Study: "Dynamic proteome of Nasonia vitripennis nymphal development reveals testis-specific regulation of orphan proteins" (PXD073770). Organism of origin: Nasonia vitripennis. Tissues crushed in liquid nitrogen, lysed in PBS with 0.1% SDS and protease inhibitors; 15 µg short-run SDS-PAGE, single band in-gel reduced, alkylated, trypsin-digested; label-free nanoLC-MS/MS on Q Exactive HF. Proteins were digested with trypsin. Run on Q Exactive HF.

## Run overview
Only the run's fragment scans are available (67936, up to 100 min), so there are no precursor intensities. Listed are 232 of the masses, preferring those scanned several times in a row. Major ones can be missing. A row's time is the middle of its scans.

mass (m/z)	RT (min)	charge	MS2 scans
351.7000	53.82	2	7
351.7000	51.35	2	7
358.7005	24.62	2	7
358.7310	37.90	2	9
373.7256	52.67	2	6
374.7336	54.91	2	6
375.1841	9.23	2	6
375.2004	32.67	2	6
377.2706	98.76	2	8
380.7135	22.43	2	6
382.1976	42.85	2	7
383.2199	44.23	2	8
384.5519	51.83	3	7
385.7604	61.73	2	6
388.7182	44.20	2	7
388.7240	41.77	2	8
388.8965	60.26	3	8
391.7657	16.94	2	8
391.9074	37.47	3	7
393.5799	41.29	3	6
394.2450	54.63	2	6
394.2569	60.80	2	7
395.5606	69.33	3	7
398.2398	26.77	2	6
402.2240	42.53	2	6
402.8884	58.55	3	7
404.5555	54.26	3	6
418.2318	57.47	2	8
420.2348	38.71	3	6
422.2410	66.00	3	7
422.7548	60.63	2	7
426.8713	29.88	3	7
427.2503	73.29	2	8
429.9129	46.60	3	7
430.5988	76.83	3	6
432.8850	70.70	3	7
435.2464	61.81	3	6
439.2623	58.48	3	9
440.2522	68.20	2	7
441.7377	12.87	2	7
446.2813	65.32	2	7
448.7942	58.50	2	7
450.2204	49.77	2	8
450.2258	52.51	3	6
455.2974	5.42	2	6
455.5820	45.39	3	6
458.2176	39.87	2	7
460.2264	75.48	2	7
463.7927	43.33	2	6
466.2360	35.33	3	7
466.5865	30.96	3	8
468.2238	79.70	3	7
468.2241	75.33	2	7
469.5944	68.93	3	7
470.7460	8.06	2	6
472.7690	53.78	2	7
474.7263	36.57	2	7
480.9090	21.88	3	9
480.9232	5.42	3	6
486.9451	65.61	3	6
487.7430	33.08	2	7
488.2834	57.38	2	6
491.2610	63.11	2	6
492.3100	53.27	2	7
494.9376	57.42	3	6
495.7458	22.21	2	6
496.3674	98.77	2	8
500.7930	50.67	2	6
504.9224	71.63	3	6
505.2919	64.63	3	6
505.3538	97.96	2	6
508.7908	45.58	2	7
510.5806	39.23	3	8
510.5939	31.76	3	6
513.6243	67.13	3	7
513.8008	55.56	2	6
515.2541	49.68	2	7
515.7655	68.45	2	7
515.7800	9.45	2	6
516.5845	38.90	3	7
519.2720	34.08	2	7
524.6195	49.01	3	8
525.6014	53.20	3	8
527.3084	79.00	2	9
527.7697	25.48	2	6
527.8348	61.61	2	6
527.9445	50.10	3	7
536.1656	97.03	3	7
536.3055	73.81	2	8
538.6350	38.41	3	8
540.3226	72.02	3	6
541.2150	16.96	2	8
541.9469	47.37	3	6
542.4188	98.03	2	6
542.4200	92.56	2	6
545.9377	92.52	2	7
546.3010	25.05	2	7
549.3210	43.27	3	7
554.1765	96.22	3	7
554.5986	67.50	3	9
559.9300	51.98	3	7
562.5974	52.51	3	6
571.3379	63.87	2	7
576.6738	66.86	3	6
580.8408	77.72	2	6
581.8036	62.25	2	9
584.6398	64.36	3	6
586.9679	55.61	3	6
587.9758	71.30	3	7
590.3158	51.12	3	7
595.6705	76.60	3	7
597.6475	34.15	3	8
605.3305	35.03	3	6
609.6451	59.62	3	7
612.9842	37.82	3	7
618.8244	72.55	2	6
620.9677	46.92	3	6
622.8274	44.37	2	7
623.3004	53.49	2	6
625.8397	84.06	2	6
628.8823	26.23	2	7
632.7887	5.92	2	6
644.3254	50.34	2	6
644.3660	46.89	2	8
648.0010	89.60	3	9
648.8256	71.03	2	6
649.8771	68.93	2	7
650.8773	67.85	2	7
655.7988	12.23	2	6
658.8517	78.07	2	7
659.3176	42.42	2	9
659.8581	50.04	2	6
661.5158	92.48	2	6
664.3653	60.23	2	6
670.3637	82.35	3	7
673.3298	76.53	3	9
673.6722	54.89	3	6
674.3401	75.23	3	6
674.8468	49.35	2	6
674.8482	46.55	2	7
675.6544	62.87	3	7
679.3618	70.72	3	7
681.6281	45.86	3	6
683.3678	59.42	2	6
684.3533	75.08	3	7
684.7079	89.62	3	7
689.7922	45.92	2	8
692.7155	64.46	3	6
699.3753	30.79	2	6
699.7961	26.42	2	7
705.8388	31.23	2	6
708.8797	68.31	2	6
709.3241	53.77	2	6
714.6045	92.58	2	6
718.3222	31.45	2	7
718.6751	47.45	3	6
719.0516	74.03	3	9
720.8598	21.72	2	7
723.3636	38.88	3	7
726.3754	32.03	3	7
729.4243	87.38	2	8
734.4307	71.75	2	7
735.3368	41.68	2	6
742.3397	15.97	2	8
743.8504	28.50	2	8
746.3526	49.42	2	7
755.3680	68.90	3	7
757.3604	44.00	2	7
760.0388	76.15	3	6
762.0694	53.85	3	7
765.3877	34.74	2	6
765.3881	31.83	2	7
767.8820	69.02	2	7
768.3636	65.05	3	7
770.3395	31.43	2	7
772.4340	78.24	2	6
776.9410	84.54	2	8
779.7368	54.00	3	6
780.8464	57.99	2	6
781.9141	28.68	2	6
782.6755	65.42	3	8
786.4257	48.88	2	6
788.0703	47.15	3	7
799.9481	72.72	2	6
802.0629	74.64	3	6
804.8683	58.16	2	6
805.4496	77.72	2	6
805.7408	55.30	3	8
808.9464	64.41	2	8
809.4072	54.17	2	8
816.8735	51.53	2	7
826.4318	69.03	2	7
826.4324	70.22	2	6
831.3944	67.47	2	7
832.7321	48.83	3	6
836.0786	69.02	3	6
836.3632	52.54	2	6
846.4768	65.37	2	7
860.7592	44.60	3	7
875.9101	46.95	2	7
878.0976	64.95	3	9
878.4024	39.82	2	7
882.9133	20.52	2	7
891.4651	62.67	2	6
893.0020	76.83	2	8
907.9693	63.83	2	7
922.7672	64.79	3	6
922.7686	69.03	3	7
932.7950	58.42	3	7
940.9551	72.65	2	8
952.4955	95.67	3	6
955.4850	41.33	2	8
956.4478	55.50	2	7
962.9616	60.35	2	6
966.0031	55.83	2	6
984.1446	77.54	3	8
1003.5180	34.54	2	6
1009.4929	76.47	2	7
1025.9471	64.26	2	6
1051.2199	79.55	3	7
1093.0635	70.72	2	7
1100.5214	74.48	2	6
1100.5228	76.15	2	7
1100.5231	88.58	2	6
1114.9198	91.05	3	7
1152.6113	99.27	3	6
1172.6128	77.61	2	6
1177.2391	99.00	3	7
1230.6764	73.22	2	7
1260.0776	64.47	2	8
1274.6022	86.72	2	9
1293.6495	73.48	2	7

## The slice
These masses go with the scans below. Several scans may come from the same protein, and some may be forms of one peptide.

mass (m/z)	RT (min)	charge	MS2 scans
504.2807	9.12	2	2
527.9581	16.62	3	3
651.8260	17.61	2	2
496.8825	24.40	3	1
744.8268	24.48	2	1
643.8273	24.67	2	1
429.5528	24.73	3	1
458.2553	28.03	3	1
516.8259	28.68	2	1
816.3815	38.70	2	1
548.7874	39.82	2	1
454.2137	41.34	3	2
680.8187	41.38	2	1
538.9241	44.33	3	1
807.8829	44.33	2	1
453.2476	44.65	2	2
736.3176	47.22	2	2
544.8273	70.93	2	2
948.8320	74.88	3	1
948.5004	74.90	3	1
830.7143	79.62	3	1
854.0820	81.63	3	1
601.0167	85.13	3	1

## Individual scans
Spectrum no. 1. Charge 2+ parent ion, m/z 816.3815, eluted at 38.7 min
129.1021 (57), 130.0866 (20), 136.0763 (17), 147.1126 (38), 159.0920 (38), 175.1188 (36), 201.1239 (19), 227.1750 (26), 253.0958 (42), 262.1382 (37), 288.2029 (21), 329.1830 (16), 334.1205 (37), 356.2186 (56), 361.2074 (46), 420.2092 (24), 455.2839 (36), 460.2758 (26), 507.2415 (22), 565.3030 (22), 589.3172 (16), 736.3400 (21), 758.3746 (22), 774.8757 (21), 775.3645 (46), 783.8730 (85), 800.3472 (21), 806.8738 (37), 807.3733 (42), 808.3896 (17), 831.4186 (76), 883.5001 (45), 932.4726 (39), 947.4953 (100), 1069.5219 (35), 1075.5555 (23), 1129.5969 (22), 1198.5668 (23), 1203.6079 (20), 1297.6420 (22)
Leading candidate: WM[Oxidation]VEHTPNLSGTDK isolated at M+1 75%; W[Oxidation]MVEHTPNLSGTDK isolated at M+1 25%
Fragment ions for the leading candidate: 147.1126 y1+; 262.1382 y2+; 420.2092 y4+; 507.2415 y5+; 831.4186 y8+; 932.4726 y9+; 1069.5219 y10+; 1198.5668 y11+; 1297.6420 y12+; 334.1205 b2+; 800.3472 b6+; 129.1021 y1-H2O+; 130.0866 y1-NH3+; 736.3400 b6-CH4SO+; 806.8738 precursor-H2O++; 807.3733 precursor-NH3++; 159.0920 imm W

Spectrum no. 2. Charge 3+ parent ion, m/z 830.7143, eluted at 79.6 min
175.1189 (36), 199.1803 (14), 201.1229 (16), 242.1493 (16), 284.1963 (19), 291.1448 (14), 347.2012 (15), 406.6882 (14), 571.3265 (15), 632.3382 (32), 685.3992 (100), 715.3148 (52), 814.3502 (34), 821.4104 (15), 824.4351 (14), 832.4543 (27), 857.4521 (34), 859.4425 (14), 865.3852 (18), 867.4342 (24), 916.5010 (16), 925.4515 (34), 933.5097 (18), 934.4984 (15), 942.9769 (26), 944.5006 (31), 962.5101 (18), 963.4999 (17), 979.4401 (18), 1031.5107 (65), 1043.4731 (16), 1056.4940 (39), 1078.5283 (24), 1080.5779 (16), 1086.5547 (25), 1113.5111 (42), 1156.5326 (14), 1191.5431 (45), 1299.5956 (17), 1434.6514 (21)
Leading candidate: ERWENPLMGWC[Carbamidomethyl]SSGDPLQATR 99%
Fragment ions: 175.1189 y1+; 347.2012 y3+; 685.3992 y6+; 857.4521 y8+; 1031.5107 y10+; 1191.5431 y11+; 1434.6514 y13+; 715.3148 b5+; 406.6882 b6++; 925.4515 b7+; 1056.4940 b8+; 1113.5111 b9+; 1299.5956 b10+; 242.1493 int(LQ)

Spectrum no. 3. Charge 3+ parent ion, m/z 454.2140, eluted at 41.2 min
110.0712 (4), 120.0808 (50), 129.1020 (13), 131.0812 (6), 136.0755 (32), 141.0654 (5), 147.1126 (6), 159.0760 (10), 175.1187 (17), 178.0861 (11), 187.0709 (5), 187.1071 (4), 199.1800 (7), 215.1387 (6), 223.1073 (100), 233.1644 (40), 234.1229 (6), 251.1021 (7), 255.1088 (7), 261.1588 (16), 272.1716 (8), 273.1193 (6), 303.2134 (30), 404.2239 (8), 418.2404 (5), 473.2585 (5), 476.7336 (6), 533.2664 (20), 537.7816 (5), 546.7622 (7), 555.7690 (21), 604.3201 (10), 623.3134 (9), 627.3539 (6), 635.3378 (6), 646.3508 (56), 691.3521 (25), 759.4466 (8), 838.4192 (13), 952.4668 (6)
Leading candidate: SYGTNFSWDKR 99%
Fragment ions: 175.1187 y1+; 303.2134 y2+; 418.2404 y3+; 604.3201 y4+; 691.3521 y5+; 838.4192 y6+; 952.4668 y7+; 476.7336 y7++; 555.7690 y9++; 251.1021 b2+; 546.7622 y9-H2O++; 223.1073 a2+; 131.0812 int(GT-CO); 141.0654 int(GT-H2O); 159.0760 int(GT); 255.1088 int(GTN-H2O); 273.1193 int(GTN); 120.0808 imm F; 136.0755 imm Y

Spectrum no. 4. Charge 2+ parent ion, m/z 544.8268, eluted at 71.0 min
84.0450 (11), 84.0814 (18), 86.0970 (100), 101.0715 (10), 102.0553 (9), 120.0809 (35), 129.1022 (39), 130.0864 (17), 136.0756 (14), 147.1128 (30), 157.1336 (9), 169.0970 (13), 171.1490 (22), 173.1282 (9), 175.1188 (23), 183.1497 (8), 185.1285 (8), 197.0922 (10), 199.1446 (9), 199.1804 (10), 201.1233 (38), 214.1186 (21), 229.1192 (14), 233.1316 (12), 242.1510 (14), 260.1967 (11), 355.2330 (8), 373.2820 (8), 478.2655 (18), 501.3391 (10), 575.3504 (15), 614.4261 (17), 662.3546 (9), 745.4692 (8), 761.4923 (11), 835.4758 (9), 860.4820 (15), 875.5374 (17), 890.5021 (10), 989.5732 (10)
Leading candidate: VNNFLQIIK 99%
Fragment ions: 147.1128 y1+; 260.1967 y2+; 373.2820 y3+; 501.3391 y4+; 614.4261 y5+; 761.4923 y6+; 875.5374 y7+; 989.5732 y8+; 214.1186 b2+; 129.1022 y1-H2O+; 130.0864 y1-NH3+; 197.0922 b2-NH3+; 242.1510 int(LQ); 355.2330 int(LQI); 84.0450 imm Q-NH3; 84.0814 imm K-NH3; 86.0970 imm L/I; 101.0715 imm Q; 120.0809 imm F

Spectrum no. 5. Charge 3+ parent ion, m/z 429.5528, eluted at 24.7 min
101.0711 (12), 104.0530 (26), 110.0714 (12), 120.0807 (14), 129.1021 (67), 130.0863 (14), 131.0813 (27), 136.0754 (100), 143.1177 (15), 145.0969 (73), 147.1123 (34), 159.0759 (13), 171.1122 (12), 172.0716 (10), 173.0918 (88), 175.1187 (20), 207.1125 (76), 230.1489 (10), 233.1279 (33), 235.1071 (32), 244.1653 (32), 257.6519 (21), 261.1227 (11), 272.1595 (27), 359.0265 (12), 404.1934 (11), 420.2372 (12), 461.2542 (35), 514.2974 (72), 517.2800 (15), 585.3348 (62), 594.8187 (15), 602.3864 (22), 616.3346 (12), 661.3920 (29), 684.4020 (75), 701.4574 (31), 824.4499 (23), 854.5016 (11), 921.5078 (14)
Leading candidate: AYMPYSTTKPK 99%
Fragment ions: 147.1123 y1+; 244.1653 y2+; 661.3920 y6+; 824.4499 y7+; 921.5078 y8+; 461.2542 y8++; 235.1071 b2+; 129.1021 y1-H2O+; 130.0863 y1-NH3+; 207.1125 a2+; 104.0530 imm M; 136.0754 imm Y
Apparently also in the isolation window: TAVAPIER/2 at m/z 428.75, with 173.0918 b2+; 175.1187 y1+; 272.1595 b3+; 514.2974 y4+; 585.3348 y5+; 684.4020 y6+

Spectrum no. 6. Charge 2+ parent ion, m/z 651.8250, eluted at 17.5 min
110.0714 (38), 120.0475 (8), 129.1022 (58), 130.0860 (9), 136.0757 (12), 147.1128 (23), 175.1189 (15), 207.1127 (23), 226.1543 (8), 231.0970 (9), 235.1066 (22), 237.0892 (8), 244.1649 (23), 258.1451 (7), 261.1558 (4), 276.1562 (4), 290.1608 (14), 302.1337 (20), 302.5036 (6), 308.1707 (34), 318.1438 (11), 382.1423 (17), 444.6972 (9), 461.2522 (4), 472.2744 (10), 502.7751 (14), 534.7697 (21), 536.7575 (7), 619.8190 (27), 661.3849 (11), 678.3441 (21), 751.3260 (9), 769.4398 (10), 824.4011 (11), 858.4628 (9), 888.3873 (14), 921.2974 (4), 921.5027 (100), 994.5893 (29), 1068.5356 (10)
Against scan 5, this peptide measures about 16.00 Da heavier. Shared peaks include scan 5's b2+, y1+, y2+, y6+, y8+ and y8++.
Leading candidate: AYM[Oxidation]PYSTTKPK 99%
Fragment ions: 147.1128 y1+; 244.1649 y2+; 661.3849 y6+; 921.5027 y8+; 461.2522 y8++; 1068.5356 y9+; 534.7697 y9++; 235.1066 b2+; 382.1423 b3+; 129.1022 y1-H2O+; 130.0860 y1-NH3+; 226.1543 y2-H2O+; 502.7751 y9-CH4SO++; 318.1438 b3-CH4SO+; 207.1127 a2+; 619.8190 precursor-CH4SO++; 678.3441 int(PYSTTK); 136.0757 imm Y

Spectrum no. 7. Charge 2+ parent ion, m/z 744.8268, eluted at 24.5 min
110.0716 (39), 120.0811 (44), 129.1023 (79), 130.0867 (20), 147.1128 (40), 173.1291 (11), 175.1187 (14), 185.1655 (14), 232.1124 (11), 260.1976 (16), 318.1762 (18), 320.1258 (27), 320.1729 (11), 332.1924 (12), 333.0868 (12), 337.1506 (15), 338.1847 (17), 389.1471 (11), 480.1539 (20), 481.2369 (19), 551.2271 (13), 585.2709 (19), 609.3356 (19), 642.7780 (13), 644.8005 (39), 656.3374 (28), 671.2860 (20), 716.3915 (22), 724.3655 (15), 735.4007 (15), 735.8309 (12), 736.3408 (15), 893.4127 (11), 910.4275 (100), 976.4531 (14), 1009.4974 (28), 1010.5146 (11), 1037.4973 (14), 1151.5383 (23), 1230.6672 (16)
Leading candidate: FGDC[Carbamidomethyl]VGEDKYGNK 99%
Fragment ions: 147.1128 y1+; 318.1762 y3+; 481.2369 y4+; 609.3356 y5+; 724.3655 y6+; 910.4275 y8+; 1009.4974 y9+; 585.2709 y10++; 642.7780 y11++; 671.2860 y12++; 320.1258 b3+; 480.1539 b4+; 129.1023 y1-H2O+; 130.0867 y1-NH3+; 893.4127 y8-NH3+; 735.8309 precursor-H2O++; 333.0868 int(GDC[Carbamidomethyl]); 120.0811 imm F

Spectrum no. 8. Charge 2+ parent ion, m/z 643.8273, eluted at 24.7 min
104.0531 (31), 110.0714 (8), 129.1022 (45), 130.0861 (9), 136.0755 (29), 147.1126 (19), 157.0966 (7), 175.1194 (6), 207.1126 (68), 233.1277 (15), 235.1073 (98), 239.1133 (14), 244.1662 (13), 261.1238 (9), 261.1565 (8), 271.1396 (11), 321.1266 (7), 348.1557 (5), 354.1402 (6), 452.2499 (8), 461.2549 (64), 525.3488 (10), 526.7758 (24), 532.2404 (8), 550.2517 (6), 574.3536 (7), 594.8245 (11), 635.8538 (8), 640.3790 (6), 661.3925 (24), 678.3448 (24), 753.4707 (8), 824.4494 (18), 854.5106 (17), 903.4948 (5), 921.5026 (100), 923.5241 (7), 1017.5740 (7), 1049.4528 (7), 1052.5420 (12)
Same neutral mass as scan 5, at another charge and at about the same time. Recurring here: scan 5's b2+, y1+, y2+, y6+, y7+, y8+ and y8++.
Leading candidate: AYMPYSTTKPK 99%
Fragment ions: 147.1126 y1+; 244.1662 y2+; 574.3536 y5+; 661.3925 y6+; 824.4494 y7+; 921.5026 y8+; 461.2549 y8++; 1052.5420 y9+; 526.7758 y9++; 235.1073 b2+; 129.1022 y1-H2O+; 130.0861 y1-NH3+; 903.4948 y8-H2O+; 452.2499 y8-H2O++; 207.1126 a2+; 233.1277 int(PY-CO); 261.1238 int(PY); 348.1557 int(PYS); 550.2517 int(PYSTT); 678.3448 int(PYSTTK); 104.0531 imm M; 136.0755 imm Y

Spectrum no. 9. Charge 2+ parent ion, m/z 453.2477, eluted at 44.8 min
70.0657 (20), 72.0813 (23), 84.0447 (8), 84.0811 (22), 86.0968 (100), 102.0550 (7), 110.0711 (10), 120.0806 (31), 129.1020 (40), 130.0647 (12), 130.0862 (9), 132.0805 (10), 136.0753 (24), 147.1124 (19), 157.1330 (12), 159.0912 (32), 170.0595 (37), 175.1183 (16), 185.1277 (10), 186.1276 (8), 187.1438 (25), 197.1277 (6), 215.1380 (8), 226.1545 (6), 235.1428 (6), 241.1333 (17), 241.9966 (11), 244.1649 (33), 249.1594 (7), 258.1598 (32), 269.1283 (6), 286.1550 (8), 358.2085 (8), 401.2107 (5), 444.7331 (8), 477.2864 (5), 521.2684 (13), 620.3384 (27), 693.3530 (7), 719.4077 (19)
Leading candidate: WVVYNPK 99%
Fragment ions: 147.1124 y1+; 244.1649 y2+; 358.2085 y3+; 521.2684 y4+; 620.3384 y5+; 719.4077 y6+; 286.1550 b2+; 129.1020 y1-H2O+; 130.0862 y1-NH3+; 226.1545 y2-H2O+; 258.1598 a2+; 444.7331 precursor-NH3++; 70.0657 imm P; 72.0813 imm V; 84.0811 imm K-NH3; 136.0753 imm Y; 159.0912 imm W

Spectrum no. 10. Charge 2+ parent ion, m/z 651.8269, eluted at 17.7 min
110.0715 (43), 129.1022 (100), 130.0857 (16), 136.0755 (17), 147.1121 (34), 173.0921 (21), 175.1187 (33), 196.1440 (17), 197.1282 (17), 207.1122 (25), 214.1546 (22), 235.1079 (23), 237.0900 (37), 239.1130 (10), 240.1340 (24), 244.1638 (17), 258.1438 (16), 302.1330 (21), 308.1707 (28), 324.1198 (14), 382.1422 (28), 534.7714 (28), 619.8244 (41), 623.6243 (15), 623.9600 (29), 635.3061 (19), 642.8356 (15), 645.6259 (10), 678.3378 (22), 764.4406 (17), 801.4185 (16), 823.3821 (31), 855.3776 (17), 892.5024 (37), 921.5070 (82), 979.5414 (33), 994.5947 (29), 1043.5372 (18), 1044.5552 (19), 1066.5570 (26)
Same precursor as scan 6 and at about the same time. Shared peaks include that scan's b2+, b3+, y1+, y2+, y8+ and y9++.
Leading candidate: AYM[Oxidation]PYSTTKPK 90%
Fragment ions: 147.1121 y1+; 244.1638 y2+; 921.5070 y8+; 534.7714 y9++; 235.1079 b2+; 382.1422 b3+; 129.1022 y1-H2O+; 130.0857 y1-NH3+; 207.1122 a2+; 619.8244 precursor-CH4SO++; 136.0755 imm Y

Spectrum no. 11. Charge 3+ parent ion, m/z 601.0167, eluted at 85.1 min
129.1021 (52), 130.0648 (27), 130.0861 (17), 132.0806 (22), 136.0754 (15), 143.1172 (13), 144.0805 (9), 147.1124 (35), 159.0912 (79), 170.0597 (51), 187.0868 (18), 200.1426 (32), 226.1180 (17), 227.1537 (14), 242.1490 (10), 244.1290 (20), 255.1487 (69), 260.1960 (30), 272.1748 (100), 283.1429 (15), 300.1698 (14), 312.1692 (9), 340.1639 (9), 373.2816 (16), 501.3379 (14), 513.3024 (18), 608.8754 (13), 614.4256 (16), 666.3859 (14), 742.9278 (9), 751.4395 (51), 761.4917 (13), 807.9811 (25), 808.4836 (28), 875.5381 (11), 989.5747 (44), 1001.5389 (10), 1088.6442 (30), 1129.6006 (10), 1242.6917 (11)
Against scan 4, the neutral mass is about 712.39 Da heavier. The peaks in common include that scan's y1+, y2+, y3+, y4+, y5+, y6+, y7+ and y8+.
Leading candidate: WLGLDKVNNFLQIIK 99%
Fragment ions: 147.1124 y1+; 260.1960 y2+; 373.2816 y3+; 501.3379 y4+; 614.4256 y5+; 761.4917 y6+; 875.5381 y7+; 989.5747 y8+; 1088.6442 y9+; 608.8754 y10++; 666.3859 y11++; 751.4395 y13++; 807.9811 y14++; 300.1698 b2+; 129.1021 y1-H2O+; 130.0861 y1-NH3+; 742.9278 y13-NH3++; 272.1748 a2+; 242.1490 int(LQ); 244.1290 int(DK); 159.0912 imm W; 808.4836 y14++ isotope

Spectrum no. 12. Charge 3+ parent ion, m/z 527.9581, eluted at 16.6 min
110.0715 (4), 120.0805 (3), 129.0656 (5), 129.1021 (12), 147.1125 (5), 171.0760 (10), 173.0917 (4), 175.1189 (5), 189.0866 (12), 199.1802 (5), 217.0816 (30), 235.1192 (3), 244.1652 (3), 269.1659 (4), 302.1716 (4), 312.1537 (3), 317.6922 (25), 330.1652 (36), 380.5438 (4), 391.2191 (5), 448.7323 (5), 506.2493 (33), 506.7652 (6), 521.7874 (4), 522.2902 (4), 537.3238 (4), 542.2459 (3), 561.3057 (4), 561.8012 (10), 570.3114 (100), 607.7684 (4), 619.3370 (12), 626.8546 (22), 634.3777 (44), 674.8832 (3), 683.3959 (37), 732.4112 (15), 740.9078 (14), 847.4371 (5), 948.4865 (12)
Leading candidate: TDLLPHRDPHRPK 99%
Fragment ions: 147.1125 y1+; 244.1652 y2+; 537.3238 y4+; 269.1659 y4++; 634.3777 y5+; 317.6922 y5++; 521.7874 y8++; 570.3114 y9++; 626.8546 y10++; 683.3959 y11++; 740.9078 y12++; 217.0816 b2+; 330.1652 b3+; 948.4865 b8+; 129.1021 y1-H2O+; 561.3057 y9-H2O++; 561.8012 y9-NH3++; 674.8832 y11-NH3++; 312.1537 b3-H2O+; 189.0866 a2+; 302.1716 a3+; 235.1192 int(PH); 391.2191 int(PHR); 506.2493 int(PHRD); 110.0715 imm H; 522.2902 y8++ isotope

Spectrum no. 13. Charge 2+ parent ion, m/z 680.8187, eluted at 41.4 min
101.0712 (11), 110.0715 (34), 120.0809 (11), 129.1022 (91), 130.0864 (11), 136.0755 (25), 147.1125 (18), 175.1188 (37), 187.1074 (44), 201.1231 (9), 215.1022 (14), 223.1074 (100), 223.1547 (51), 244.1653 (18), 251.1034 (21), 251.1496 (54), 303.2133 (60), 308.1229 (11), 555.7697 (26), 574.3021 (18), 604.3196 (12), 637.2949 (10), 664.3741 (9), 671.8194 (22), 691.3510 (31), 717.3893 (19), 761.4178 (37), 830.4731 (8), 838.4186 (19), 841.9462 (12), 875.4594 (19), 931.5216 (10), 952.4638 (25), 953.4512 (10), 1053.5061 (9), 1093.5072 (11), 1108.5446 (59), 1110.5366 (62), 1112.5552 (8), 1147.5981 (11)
The same neutral mass as scan 3, at another charge and at about the same time. Recurring here: scan 3's b2+, y1+, y2+, y4+, y5+, y6+, y7+ and y9++.
Leading candidate: SYGTNFSWDKR 99%
Fragment ions: 175.1188 y1+; 303.2133 y2+; 604.3196 y4+; 691.3510 y5+; 838.4186 y6+; 952.4638 y7+; 1053.5061 y8+; 1110.5366 y9+; 555.7697 y9++; 637.2949 y10++; 251.1034 b2+; 308.1229 b3+; 1093.5072 y9-NH3+; 223.1074 a2+; 120.0809 imm F; 136.0755 imm Y

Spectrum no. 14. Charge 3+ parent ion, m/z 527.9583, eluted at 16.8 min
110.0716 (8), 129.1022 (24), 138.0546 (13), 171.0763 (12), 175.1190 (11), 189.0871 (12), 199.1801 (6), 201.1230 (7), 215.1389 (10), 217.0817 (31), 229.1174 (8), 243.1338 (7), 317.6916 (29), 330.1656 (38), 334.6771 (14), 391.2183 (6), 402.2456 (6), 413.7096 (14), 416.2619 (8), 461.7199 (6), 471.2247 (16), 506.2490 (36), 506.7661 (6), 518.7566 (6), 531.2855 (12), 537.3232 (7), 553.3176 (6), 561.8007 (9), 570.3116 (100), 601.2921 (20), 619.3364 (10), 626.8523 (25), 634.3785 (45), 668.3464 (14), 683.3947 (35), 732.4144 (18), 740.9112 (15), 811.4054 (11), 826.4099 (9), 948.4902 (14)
The same precursor as scan 12 and at about the same time. Recurring here: that scan's b8+, y4+, y5+, y5++, y9++, y10++, y11++ and y12++.
Leading candidate: TDLLPHRDPHRPK 99%
Fragment ions: 537.3232 y4+; 634.3785 y5+; 317.6916 y5++; 570.3116 y9++; 626.8523 y10++; 683.3947 y11++; 740.9112 y12++; 217.0817 b2+; 330.1656 b3+; 948.4902 b8+; 129.1022 y1-H2O+; 561.8007 y9-NH3++; 189.0871 a2+; 201.1230 int(DL-CO); 229.1174 int(DL); 391.2183 int(PHR); 506.2490 int(PHRD); 110.0716 imm H

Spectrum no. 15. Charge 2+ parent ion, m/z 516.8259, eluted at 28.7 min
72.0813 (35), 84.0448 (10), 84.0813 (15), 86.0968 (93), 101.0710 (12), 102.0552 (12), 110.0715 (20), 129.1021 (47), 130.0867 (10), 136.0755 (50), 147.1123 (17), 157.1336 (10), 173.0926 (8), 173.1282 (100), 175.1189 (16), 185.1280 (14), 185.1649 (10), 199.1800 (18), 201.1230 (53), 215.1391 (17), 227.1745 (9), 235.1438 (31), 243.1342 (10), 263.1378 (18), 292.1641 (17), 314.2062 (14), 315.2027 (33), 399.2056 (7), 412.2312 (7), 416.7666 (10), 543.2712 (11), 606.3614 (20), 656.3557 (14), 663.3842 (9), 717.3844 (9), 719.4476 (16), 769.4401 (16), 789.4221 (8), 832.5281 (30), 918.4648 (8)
Leading candidate: TVLIYKPAK 99%
Fragment ions: 147.1123 y1+; 315.2027 y3+; 606.3614 y5+; 719.4476 y6+; 832.5281 y7+; 416.7666 y7++; 201.1230 b2+; 314.2062 b3+; 129.1021 y1-H2O+; 130.0867 y1-NH3+; 173.1282 a2+; 199.1800 int(LI-CO); 227.1745 int(LI); 292.1641 int(YK); 72.0813 imm V; 84.0813 imm K-NH3; 86.0968 imm L/I; 136.0755 imm Y

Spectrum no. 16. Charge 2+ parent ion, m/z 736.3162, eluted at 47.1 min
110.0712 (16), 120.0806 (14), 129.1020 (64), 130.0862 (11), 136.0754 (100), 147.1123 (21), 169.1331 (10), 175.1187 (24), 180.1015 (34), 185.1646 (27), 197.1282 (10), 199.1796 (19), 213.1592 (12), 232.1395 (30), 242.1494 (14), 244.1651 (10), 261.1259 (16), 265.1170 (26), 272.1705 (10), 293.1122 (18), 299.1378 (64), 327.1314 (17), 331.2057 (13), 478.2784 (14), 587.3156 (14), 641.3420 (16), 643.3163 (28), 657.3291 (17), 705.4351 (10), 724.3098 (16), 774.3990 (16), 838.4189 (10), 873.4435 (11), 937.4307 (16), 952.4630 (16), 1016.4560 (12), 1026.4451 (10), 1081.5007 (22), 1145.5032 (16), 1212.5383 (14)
Leading candidate: YYENNM[Oxidation]YFVGR 99%
Fragment ions: 175.1187 y1+; 232.1395 y2+; 331.2057 y3+; 478.2784 y4+; 641.3420 y5+; 1016.4560 y8+; 1145.5032 y9+; 327.1314 b2+; 838.4189 y7-CH4SO+; 952.4630 y8-CH4SO+; 1081.5007 y9-CH4SO+; 299.1378 a2+; 120.0806 imm F; 136.0754 imm Y

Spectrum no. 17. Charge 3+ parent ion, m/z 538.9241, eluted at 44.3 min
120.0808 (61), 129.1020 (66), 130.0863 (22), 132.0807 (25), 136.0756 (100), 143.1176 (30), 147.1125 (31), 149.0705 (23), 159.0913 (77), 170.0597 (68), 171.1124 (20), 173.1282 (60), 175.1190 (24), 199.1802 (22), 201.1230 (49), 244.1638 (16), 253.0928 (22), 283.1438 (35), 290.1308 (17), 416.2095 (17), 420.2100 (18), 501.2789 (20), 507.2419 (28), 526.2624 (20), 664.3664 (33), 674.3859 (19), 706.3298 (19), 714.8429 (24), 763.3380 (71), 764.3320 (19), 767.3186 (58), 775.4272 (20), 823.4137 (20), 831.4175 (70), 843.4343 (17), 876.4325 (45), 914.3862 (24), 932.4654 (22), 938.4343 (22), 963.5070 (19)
Leading candidate: WMVEHTPNLSGTDK 90%
Fragment ions: 147.1125 y1+; 420.2100 y4+; 507.2419 y5+; 831.4175 y8+; 416.2095 y8++; 932.4654 y9+; 714.8429 y13++; 129.1020 y1-H2O+; 130.0863 y1-NH3+; 526.2624 y10-H2O++; 706.3298 y13-NH3++; 290.1308 a2+; 159.0913 imm W

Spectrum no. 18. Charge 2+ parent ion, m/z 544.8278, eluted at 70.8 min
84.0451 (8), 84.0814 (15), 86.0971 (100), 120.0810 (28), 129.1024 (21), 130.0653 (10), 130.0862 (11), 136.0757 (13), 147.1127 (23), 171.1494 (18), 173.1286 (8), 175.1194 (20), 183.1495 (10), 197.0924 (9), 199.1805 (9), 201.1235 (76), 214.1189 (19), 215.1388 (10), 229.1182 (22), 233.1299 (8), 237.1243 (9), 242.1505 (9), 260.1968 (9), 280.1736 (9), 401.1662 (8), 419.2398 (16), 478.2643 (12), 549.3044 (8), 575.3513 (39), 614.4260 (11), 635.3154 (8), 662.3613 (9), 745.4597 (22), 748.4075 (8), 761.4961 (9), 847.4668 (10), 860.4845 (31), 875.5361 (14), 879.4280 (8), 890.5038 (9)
The same precursor as scan 4 and at about the same time. Shared peaks include that scan's b2+, y1+, y2+, y5+, y6+ and y7+.
Leading candidate: VNNFLQIIK 99%
Fragment ions: 147.1127 y1+; 260.1968 y2+; 614.4260 y5+; 761.4961 y6+; 875.5361 y7+; 214.1189 b2+; 129.1024 y1-H2O+; 130.0862 y1-NH3+; 197.0924 b2-NH3+; 84.0451 imm Q-NH3; 84.0814 imm K-NH3; 86.0971 imm L/I; 120.0810 imm F

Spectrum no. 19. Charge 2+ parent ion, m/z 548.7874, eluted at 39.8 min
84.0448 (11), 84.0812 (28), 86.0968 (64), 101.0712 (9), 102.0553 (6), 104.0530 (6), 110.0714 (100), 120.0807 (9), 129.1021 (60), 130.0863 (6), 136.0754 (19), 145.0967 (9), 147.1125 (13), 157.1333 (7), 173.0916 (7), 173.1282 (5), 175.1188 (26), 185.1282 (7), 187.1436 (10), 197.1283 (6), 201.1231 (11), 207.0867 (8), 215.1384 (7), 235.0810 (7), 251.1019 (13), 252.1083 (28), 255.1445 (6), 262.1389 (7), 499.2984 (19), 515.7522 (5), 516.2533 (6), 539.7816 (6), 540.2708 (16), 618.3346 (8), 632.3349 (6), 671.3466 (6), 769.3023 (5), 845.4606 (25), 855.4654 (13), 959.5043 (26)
Leading candidate: HNGGIWGSLR 90%
Fragment ions: 175.1188 y1+; 618.3346 y5+; 845.4606 y8+; 959.5043 y9+; 252.1083 b2+; 235.0810 b2-NH3+; 539.7816 precursor-H2O++; 540.2708 precursor-NH3++; 173.1282 int(SL-CO); 201.1231 int(SL); 86.0968 imm L/I; 110.0714 imm H

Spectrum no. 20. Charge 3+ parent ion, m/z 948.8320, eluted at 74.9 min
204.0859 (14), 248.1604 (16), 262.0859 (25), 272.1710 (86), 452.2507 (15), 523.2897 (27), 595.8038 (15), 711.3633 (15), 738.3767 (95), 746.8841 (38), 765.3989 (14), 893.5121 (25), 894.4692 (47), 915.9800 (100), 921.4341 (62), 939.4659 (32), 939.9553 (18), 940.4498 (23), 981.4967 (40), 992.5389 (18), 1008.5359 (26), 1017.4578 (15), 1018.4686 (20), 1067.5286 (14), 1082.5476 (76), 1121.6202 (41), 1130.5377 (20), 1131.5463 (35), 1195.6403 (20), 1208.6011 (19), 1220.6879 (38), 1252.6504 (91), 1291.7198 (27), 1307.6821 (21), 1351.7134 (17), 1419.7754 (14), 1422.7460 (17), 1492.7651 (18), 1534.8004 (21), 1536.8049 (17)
Leading candidate: ELHGLITVESEVNAVGITSGVPDEHIK isolated at M+1 90%
Fragment ions: 738.3767 y6+; 894.4692 y8+; 981.4967 y9+; 1082.5476 y10+; 1195.6403 y11+; 1252.6504 y12+; 1351.7134 y13+; 1422.7460 y14+; 1536.8049 y15+; 992.5389 b9+; 1208.6011 b11+; 1307.6821 b12+; 711.3633 b13++; 1492.7651 b14+; 746.8841 b14++; 595.8038 b11-H2O++

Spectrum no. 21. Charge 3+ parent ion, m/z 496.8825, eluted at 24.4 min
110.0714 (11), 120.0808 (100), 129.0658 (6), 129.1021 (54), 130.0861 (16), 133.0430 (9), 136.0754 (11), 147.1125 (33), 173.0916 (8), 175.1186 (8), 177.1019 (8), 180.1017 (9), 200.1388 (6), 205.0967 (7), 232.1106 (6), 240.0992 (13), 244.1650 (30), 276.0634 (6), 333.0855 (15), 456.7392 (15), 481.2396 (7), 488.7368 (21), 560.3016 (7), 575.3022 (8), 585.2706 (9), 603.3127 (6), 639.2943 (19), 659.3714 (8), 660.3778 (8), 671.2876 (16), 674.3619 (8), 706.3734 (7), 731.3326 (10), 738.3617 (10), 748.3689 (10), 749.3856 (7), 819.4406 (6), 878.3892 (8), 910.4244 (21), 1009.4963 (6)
The same neutral mass as scan 7, at another charge and at about the same time. Recurring here: that scan's y1+, y4+, y8+, y9+, y10++ and y12++.
Leading candidate: FGDC[Carbamidomethyl]VGEDKYGNK 90%
Fragment ions: 147.1125 y1+; 481.2396 y4+; 910.4244 y8+; 1009.4963 y9+; 585.2706 y10++; 671.2876 y12++; 205.0967 b2+; 129.1021 y1-H2O+; 130.0861 y1-NH3+; 177.1019 a2+; 276.0634 int(DC[Carbamidomethyl]); 333.0855 int(GDC[Carbamidomethyl]); 120.0808 imm F; 133.0430 imm C(cam); 136.0754 imm Y

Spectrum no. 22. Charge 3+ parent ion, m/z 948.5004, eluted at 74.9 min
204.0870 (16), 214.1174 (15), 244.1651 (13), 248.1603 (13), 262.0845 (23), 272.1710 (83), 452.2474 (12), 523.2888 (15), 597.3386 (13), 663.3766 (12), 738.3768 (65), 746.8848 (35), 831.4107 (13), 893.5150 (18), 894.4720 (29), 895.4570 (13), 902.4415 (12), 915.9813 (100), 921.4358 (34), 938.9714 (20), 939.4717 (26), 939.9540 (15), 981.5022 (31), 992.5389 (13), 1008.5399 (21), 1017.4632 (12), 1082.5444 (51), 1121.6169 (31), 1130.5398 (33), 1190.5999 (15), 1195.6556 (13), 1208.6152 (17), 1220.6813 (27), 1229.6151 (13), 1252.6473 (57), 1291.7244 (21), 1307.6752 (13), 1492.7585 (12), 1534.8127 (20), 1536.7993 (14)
Leading candidate: ELHGLITVESEVNAVGITSGVPDEHIK 90%
Fragment ions: 738.3768 y6+; 894.4720 y8+; 981.5022 y9+; 1082.5444 y10+; 1252.6473 y12+; 1536.7993 y15+; 663.3766 b6+; 992.5389 b9+; 1208.6152 b11+; 1307.6752 b12+; 1492.7585 b14+; 746.8848 b14++; 1190.5999 b11-H2O+
Apparently also in the isolation window: GGM[Oxidation]VDQAVLDKLEAGFTK/2 at m/z 947.99, with 248.1603 y2+; 262.0845 b3+; 452.2474 y4+; 523.2888 y5+; 1008.5399 y9+; 1121.6169 y10+; 1220.6813 y11+; 1291.7244 y12+; 1534.8127 y14+

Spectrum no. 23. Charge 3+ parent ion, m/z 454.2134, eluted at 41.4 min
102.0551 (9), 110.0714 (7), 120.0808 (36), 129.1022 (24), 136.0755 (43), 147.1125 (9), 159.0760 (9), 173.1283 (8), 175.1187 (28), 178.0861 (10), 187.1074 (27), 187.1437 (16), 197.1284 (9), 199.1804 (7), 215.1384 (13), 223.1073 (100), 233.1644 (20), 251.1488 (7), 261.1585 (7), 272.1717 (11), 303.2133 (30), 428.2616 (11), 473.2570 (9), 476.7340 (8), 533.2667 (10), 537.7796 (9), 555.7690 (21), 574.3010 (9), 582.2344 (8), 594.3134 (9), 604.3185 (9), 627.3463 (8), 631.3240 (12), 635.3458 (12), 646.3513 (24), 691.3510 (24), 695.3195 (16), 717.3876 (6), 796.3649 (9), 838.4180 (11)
Same precursor as scan 3 and at about the same time. The peaks in common include that scan's y1+, y2+, y4+, y5+, y6+, y7++ and y9++.
Leading candidate: SYGTNFSWDKR 99%
Fragment ions: 175.1187 y1+; 303.2133 y2+; 604.3185 y4+; 691.3510 y5+; 838.4180 y6+; 476.7340 y7++; 555.7690 y9++; 223.1073 a2+; 159.0760 int(GT); 120.0808 imm F; 136.0755 imm Y

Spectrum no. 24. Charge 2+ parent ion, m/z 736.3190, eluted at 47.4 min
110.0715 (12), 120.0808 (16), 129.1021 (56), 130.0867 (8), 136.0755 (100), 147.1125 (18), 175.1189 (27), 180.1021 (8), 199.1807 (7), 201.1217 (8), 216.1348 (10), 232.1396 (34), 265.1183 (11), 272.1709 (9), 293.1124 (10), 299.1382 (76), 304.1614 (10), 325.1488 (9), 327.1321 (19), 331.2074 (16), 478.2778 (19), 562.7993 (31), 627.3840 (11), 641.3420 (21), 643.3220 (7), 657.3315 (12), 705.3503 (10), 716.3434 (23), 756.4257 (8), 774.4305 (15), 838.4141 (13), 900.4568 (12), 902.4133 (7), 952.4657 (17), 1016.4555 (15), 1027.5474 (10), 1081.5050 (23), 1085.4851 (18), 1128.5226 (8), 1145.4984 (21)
The same precursor as scan 16 and at about the same time. The peaks in common include that scan's b2+, y1+, y2+, y3+, y4+, y5+, y8+ and y9+.
Leading candidate: YYENNM[Oxidation]YFVGR 99%
Fragment ions: 175.1189 y1+; 232.1396 y2+; 331.2074 y3+; 478.2778 y4+; 641.3420 y5+; 902.4133 y7+; 1016.4555 y8+; 1145.4984 y9+; 327.1321 b2+; 838.4141 y7-CH4SO+; 952.4657 y8-CH4SO+; 1081.5050 y9-CH4SO+; 299.1382 a2+; 265.1183 int(YE-CO); 293.1124 int(YE); 304.1614 int(FVG); 120.0808 imm F; 136.0755 imm Y

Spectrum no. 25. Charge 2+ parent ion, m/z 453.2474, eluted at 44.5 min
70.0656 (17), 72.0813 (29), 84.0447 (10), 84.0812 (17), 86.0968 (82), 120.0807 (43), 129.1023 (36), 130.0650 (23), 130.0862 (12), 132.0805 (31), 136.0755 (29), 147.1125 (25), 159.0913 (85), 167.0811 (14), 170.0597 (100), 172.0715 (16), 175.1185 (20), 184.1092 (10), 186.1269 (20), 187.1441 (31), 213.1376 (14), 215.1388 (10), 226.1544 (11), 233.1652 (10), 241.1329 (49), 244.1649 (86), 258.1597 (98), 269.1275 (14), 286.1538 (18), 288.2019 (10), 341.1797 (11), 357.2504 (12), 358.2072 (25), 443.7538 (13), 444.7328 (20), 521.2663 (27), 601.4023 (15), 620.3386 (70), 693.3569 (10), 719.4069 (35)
The same precursor as scan 9 and at about the same time. The peaks in common include scan 9's b2+, y1+, y2+, y3+, y4+, y5+ and y6+.
Leading candidate: WVVYNPK 99%
Fragment ions: 147.1125 y1+; 244.1649 y2+; 358.2072 y3+; 521.2663 y4+; 620.3386 y5+; 719.4069 y6+; 286.1538 b2+; 129.1023 y1-H2O+; 130.0862 y1-NH3+; 226.1544 y2-H2O+; 341.1797 y3-NH3+; 258.1597 a2+; 444.7328 precursor-NH3++; 70.0656 imm P; 72.0813 imm V; 84.0812 imm K-NH3; 136.0755 imm Y; 159.0913 imm W

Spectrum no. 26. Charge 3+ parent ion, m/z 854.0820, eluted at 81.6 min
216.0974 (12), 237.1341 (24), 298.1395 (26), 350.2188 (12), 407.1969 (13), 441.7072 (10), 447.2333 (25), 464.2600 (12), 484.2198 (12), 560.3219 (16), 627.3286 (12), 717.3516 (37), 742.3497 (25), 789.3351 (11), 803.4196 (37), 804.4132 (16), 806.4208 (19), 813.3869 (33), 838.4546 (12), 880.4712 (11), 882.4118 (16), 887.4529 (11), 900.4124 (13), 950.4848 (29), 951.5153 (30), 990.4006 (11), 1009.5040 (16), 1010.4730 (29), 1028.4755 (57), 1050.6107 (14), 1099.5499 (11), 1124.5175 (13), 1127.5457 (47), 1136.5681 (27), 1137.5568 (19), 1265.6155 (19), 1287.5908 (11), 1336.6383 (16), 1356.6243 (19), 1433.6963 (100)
Leading candidate: VHLNYDASQVPAEWFGWLHYK 98%
Fragment ions: 447.2333 y3+; 560.3219 y4+; 803.4196 y6+; 950.4848 y7+; 1136.5681 y8+; 1265.6155 y9+; 1336.6383 y10+; 1433.6963 y11+; 717.3516 y11++; 237.1341 b2+; 350.2188 b3+; 464.2600 b4+; 627.3286 b5+; 742.3497 b6+; 813.3869 b7+; 407.1969 b7++; 900.4124 b8+; 1028.4755 b9+; 1127.5457 b10+; 882.4118 b8-H2O+; 441.7072 b8-H2O++; 1010.4730 b9-H2O+; 1099.5499 a10+; 216.0974 int(SQ); 298.1395 int(PAE); 484.2198 int(PAEW)

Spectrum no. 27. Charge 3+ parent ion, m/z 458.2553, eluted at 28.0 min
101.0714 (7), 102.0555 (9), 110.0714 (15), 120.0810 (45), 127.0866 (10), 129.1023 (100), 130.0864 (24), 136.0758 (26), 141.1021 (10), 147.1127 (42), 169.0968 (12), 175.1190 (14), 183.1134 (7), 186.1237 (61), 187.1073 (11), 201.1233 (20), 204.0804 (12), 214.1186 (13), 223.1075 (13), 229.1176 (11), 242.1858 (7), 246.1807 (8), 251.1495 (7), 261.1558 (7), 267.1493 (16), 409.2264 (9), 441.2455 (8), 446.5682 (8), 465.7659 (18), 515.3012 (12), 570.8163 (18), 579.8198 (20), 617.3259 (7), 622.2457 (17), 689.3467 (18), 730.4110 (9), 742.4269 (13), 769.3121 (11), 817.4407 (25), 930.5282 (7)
Leading candidate: NVEVLKDQEAVK isolated at M+1 90%
Fragment ions: 147.1127 y1+; 246.1807 y2+; 689.3467 y6+; 817.4407 y7+; 409.2264 y7++; 930.5282 y8+; 465.7659 y8++; 515.3012 y9++; 579.8198 y10++; 214.1186 b2+; 129.1023 y1-H2O+; 130.0864 y1-NH3+; 570.8163 y10-H2O++; 186.1237 a2+; 101.0714 imm Q; 102.0555 imm E

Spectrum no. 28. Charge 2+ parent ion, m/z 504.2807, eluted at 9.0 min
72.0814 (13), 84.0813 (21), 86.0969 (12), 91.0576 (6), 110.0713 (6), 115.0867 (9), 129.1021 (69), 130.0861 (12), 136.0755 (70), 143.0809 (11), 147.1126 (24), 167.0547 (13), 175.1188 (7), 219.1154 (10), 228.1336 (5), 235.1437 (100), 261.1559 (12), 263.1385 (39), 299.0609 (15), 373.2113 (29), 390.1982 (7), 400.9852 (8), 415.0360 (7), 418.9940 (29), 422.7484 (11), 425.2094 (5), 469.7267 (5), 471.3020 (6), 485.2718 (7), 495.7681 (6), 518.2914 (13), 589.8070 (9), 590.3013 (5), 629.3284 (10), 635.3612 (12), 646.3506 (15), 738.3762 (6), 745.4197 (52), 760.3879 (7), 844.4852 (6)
Leading candidate: YVVQKENK 99%
Fragment ions: 147.1126 y1+; 261.1559 y2+; 390.1982 y3+; 518.2914 y4+; 646.3506 y5+; 745.4197 y6+; 373.2113 y6++; 844.4852 y7+; 422.7484 y7++; 263.1385 b2+; 129.1021 y1-H2O+; 130.0861 y1-NH3+; 629.3284 y5-NH3+; 235.1437 a2+; 495.7681 precursor-NH3++; 228.1336 int(VQ); 485.2718 int(VQKE); 72.0814 imm V; 84.0813 imm K-NH3; 136.0755 imm Y

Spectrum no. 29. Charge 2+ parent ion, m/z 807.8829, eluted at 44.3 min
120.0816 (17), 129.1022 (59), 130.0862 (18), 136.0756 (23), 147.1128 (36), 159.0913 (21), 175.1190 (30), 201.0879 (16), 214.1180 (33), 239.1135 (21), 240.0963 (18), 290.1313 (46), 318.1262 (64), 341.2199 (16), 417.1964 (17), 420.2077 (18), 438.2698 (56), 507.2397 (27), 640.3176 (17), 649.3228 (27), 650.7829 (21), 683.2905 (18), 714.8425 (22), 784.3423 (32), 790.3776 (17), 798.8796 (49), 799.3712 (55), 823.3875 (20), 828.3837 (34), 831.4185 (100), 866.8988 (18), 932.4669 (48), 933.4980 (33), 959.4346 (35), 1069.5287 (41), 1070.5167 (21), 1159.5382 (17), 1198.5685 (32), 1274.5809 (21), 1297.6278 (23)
The same neutral mass as scan 17, at another charge and at about the same time. Shared peaks include that scan's y1+, y4+, y5+, y8+, y9+ and y13++.
Leading candidate: WMVEHTPNLSGTDK 99%
Fragment ions: 147.1128 y1+; 420.2077 y4+; 507.2397 y5+; 831.4185 y8+; 932.4669 y9+; 1069.5287 y10+; 1198.5685 y11+; 1297.6278 y12+; 649.3228 y12++; 714.8425 y13++; 318.1262 b2+; 417.1964 b3+; 683.2905 b5+; 784.3423 b6+; 129.1022 y1-H2O+; 130.0862 y1-NH3+; 640.3176 y12-H2O++; 290.1313 a2+; 798.8796 precursor-H2O++; 799.3712 precursor-NH3++; 239.1135 int(HT); 159.0913 imm W

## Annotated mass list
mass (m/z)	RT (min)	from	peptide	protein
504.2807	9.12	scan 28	YVVQKENK	NADH dehydrogenase [ubiquinone] iron-sulfur protein 4, mitochondrial (A0A7M6UDI1)
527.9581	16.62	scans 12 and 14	TDLLPHRDPHRPK	NADH dehydrogenase [ubiquinone] 1 alpha subcomplex subunit 12 (A0A7M6UM67)
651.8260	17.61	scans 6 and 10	AYM[Oxidation]PYSTTKPK	NADH dehydrogenase [ubiquinone] 1 alpha subcomplex subunit 12 (A0A7M6UM67)
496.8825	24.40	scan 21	FGDC[Carbamidomethyl]VGEDKYGNK	NADH dehydrogenase [ubiquinone] 1 alpha subcomplex subunit 12 (A0A7M6UM67)
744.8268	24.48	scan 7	FGDC[Carbamidomethyl]VGEDKYGNK	NADH dehydrogenase [ubiquinone] 1 alpha subcomplex subunit 12 (A0A7M6UM67)
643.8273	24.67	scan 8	AYMPYSTTKPK	NADH dehydrogenase [ubiquinone] 1 alpha subcomplex subunit 12 (A0A7M6UM67)
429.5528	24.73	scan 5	AYMPYSTTKPK	NADH dehydrogenase [ubiquinone] 1 alpha subcomplex subunit 12 (A0A7M6UM67)
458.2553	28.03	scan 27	NVEVLKDQEAVK isolated at M+1	Exportin-1 (A0A7M7HDB8)
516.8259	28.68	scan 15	TVLIYKPAK	NADH dehydrogenase [ubiquinone] iron-sulfur protein 4, mitochondrial (A0A7M6UDI1)
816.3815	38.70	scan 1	WM[Oxidation]VEHTPNLSGTDK isolated at M+1 (site uncertain)	NADH dehydrogenase [ubiquinone] 1 alpha subcomplex subunit 12 (A0A7M6UM67)
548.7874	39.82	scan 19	HNGGIWGSLR	NADH dehydrogenase [ubiquinone] 1 alpha subcomplex subunit 12 (A0A7M6UM67)
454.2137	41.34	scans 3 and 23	SYGTNFSWDKR	NADH dehydrogenase [ubiquinone] iron-sulfur protein 4, mitochondrial (A0A7M6UDI1)
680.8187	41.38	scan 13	SYGTNFSWDKR	NADH dehydrogenase [ubiquinone] iron-sulfur protein 4, mitochondrial (A0A7M6UDI1)
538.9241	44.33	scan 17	WMVEHTPNLSGTDK	NADH dehydrogenase [ubiquinone] 1 alpha subcomplex subunit 12 (A0A7M6UM67)
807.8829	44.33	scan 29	WMVEHTPNLSGTDK	NADH dehydrogenase [ubiquinone] 1 alpha subcomplex subunit 12 (A0A7M6UM67)
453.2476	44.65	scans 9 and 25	WVVYNPK	NADH dehydrogenase [ubiquinone] 1 alpha subcomplex subunit 12 (A0A7M6UM67)
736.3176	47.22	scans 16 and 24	YYENNM[Oxidation]YFVGR	NADH dehydrogenase [ubiquinone] 1 alpha subcomplex subunit 12 (A0A7M6UM67)
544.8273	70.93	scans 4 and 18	VNNFLQIIK	NADH dehydrogenase [ubiquinone] 1 alpha subcomplex subunit 12 (A0A7M6UM67)
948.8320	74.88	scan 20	ELHGLITVESEVNAVGITSGVPDEHIK isolated at M+1	NADH dehydrogenase [ubiquinone] iron-sulfur protein 4, mitochondrial (A0A7M6UDI1)
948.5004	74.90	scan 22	ELHGLITVESEVNAVGITSGVPDEHIK	NADH dehydrogenase [ubiquinone] iron-sulfur protein 4, mitochondrial (A0A7M6UDI1)
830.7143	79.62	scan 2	ERWENPLMGWC[Carbamidomethyl]SSGDPLQATR	NADH dehydrogenase [ubiquinone] iron-sulfur protein 4, mitochondrial (A0A7M6UDI1)
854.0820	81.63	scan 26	VHLNYDASQVPAEWFGWLHYK	NADH dehydrogenase [ubiquinone] 1 alpha subcomplex subunit 12 (A0A7M6UM67)
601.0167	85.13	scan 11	WLGLDKVNNFLQIIK	NADH dehydrogenase [ubiquinone] 1 alpha subcomplex subunit 12 (A0A7M6UM67)

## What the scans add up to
- Scans 1, 4, 5, 6, 7, 8, 9, 10, 11, 12, 14, 16, 17, 18, 19, 21, 24, 25, 26 and 29: 10 peptides of NADH dehydrogenase [ubiquinone] 1 alpha subcomplex subunit 12 (100116389, A0A7M6UM67). These scans cover residues 4-28, 38-61, 64-104 and 107-131 of its 139 residues.
- Scans 2, 3, 13, 15, 20, 22, 23 and 28: 5 peptides of NADH dehydrogenase [ubiquinone] iron-sulfur protein 4, mitochondrial (100116901, A0A7M6UDI1). These scans cover residues 66-92, 95-103, 124-144, 164-171 and 178-188 of its 194 residues.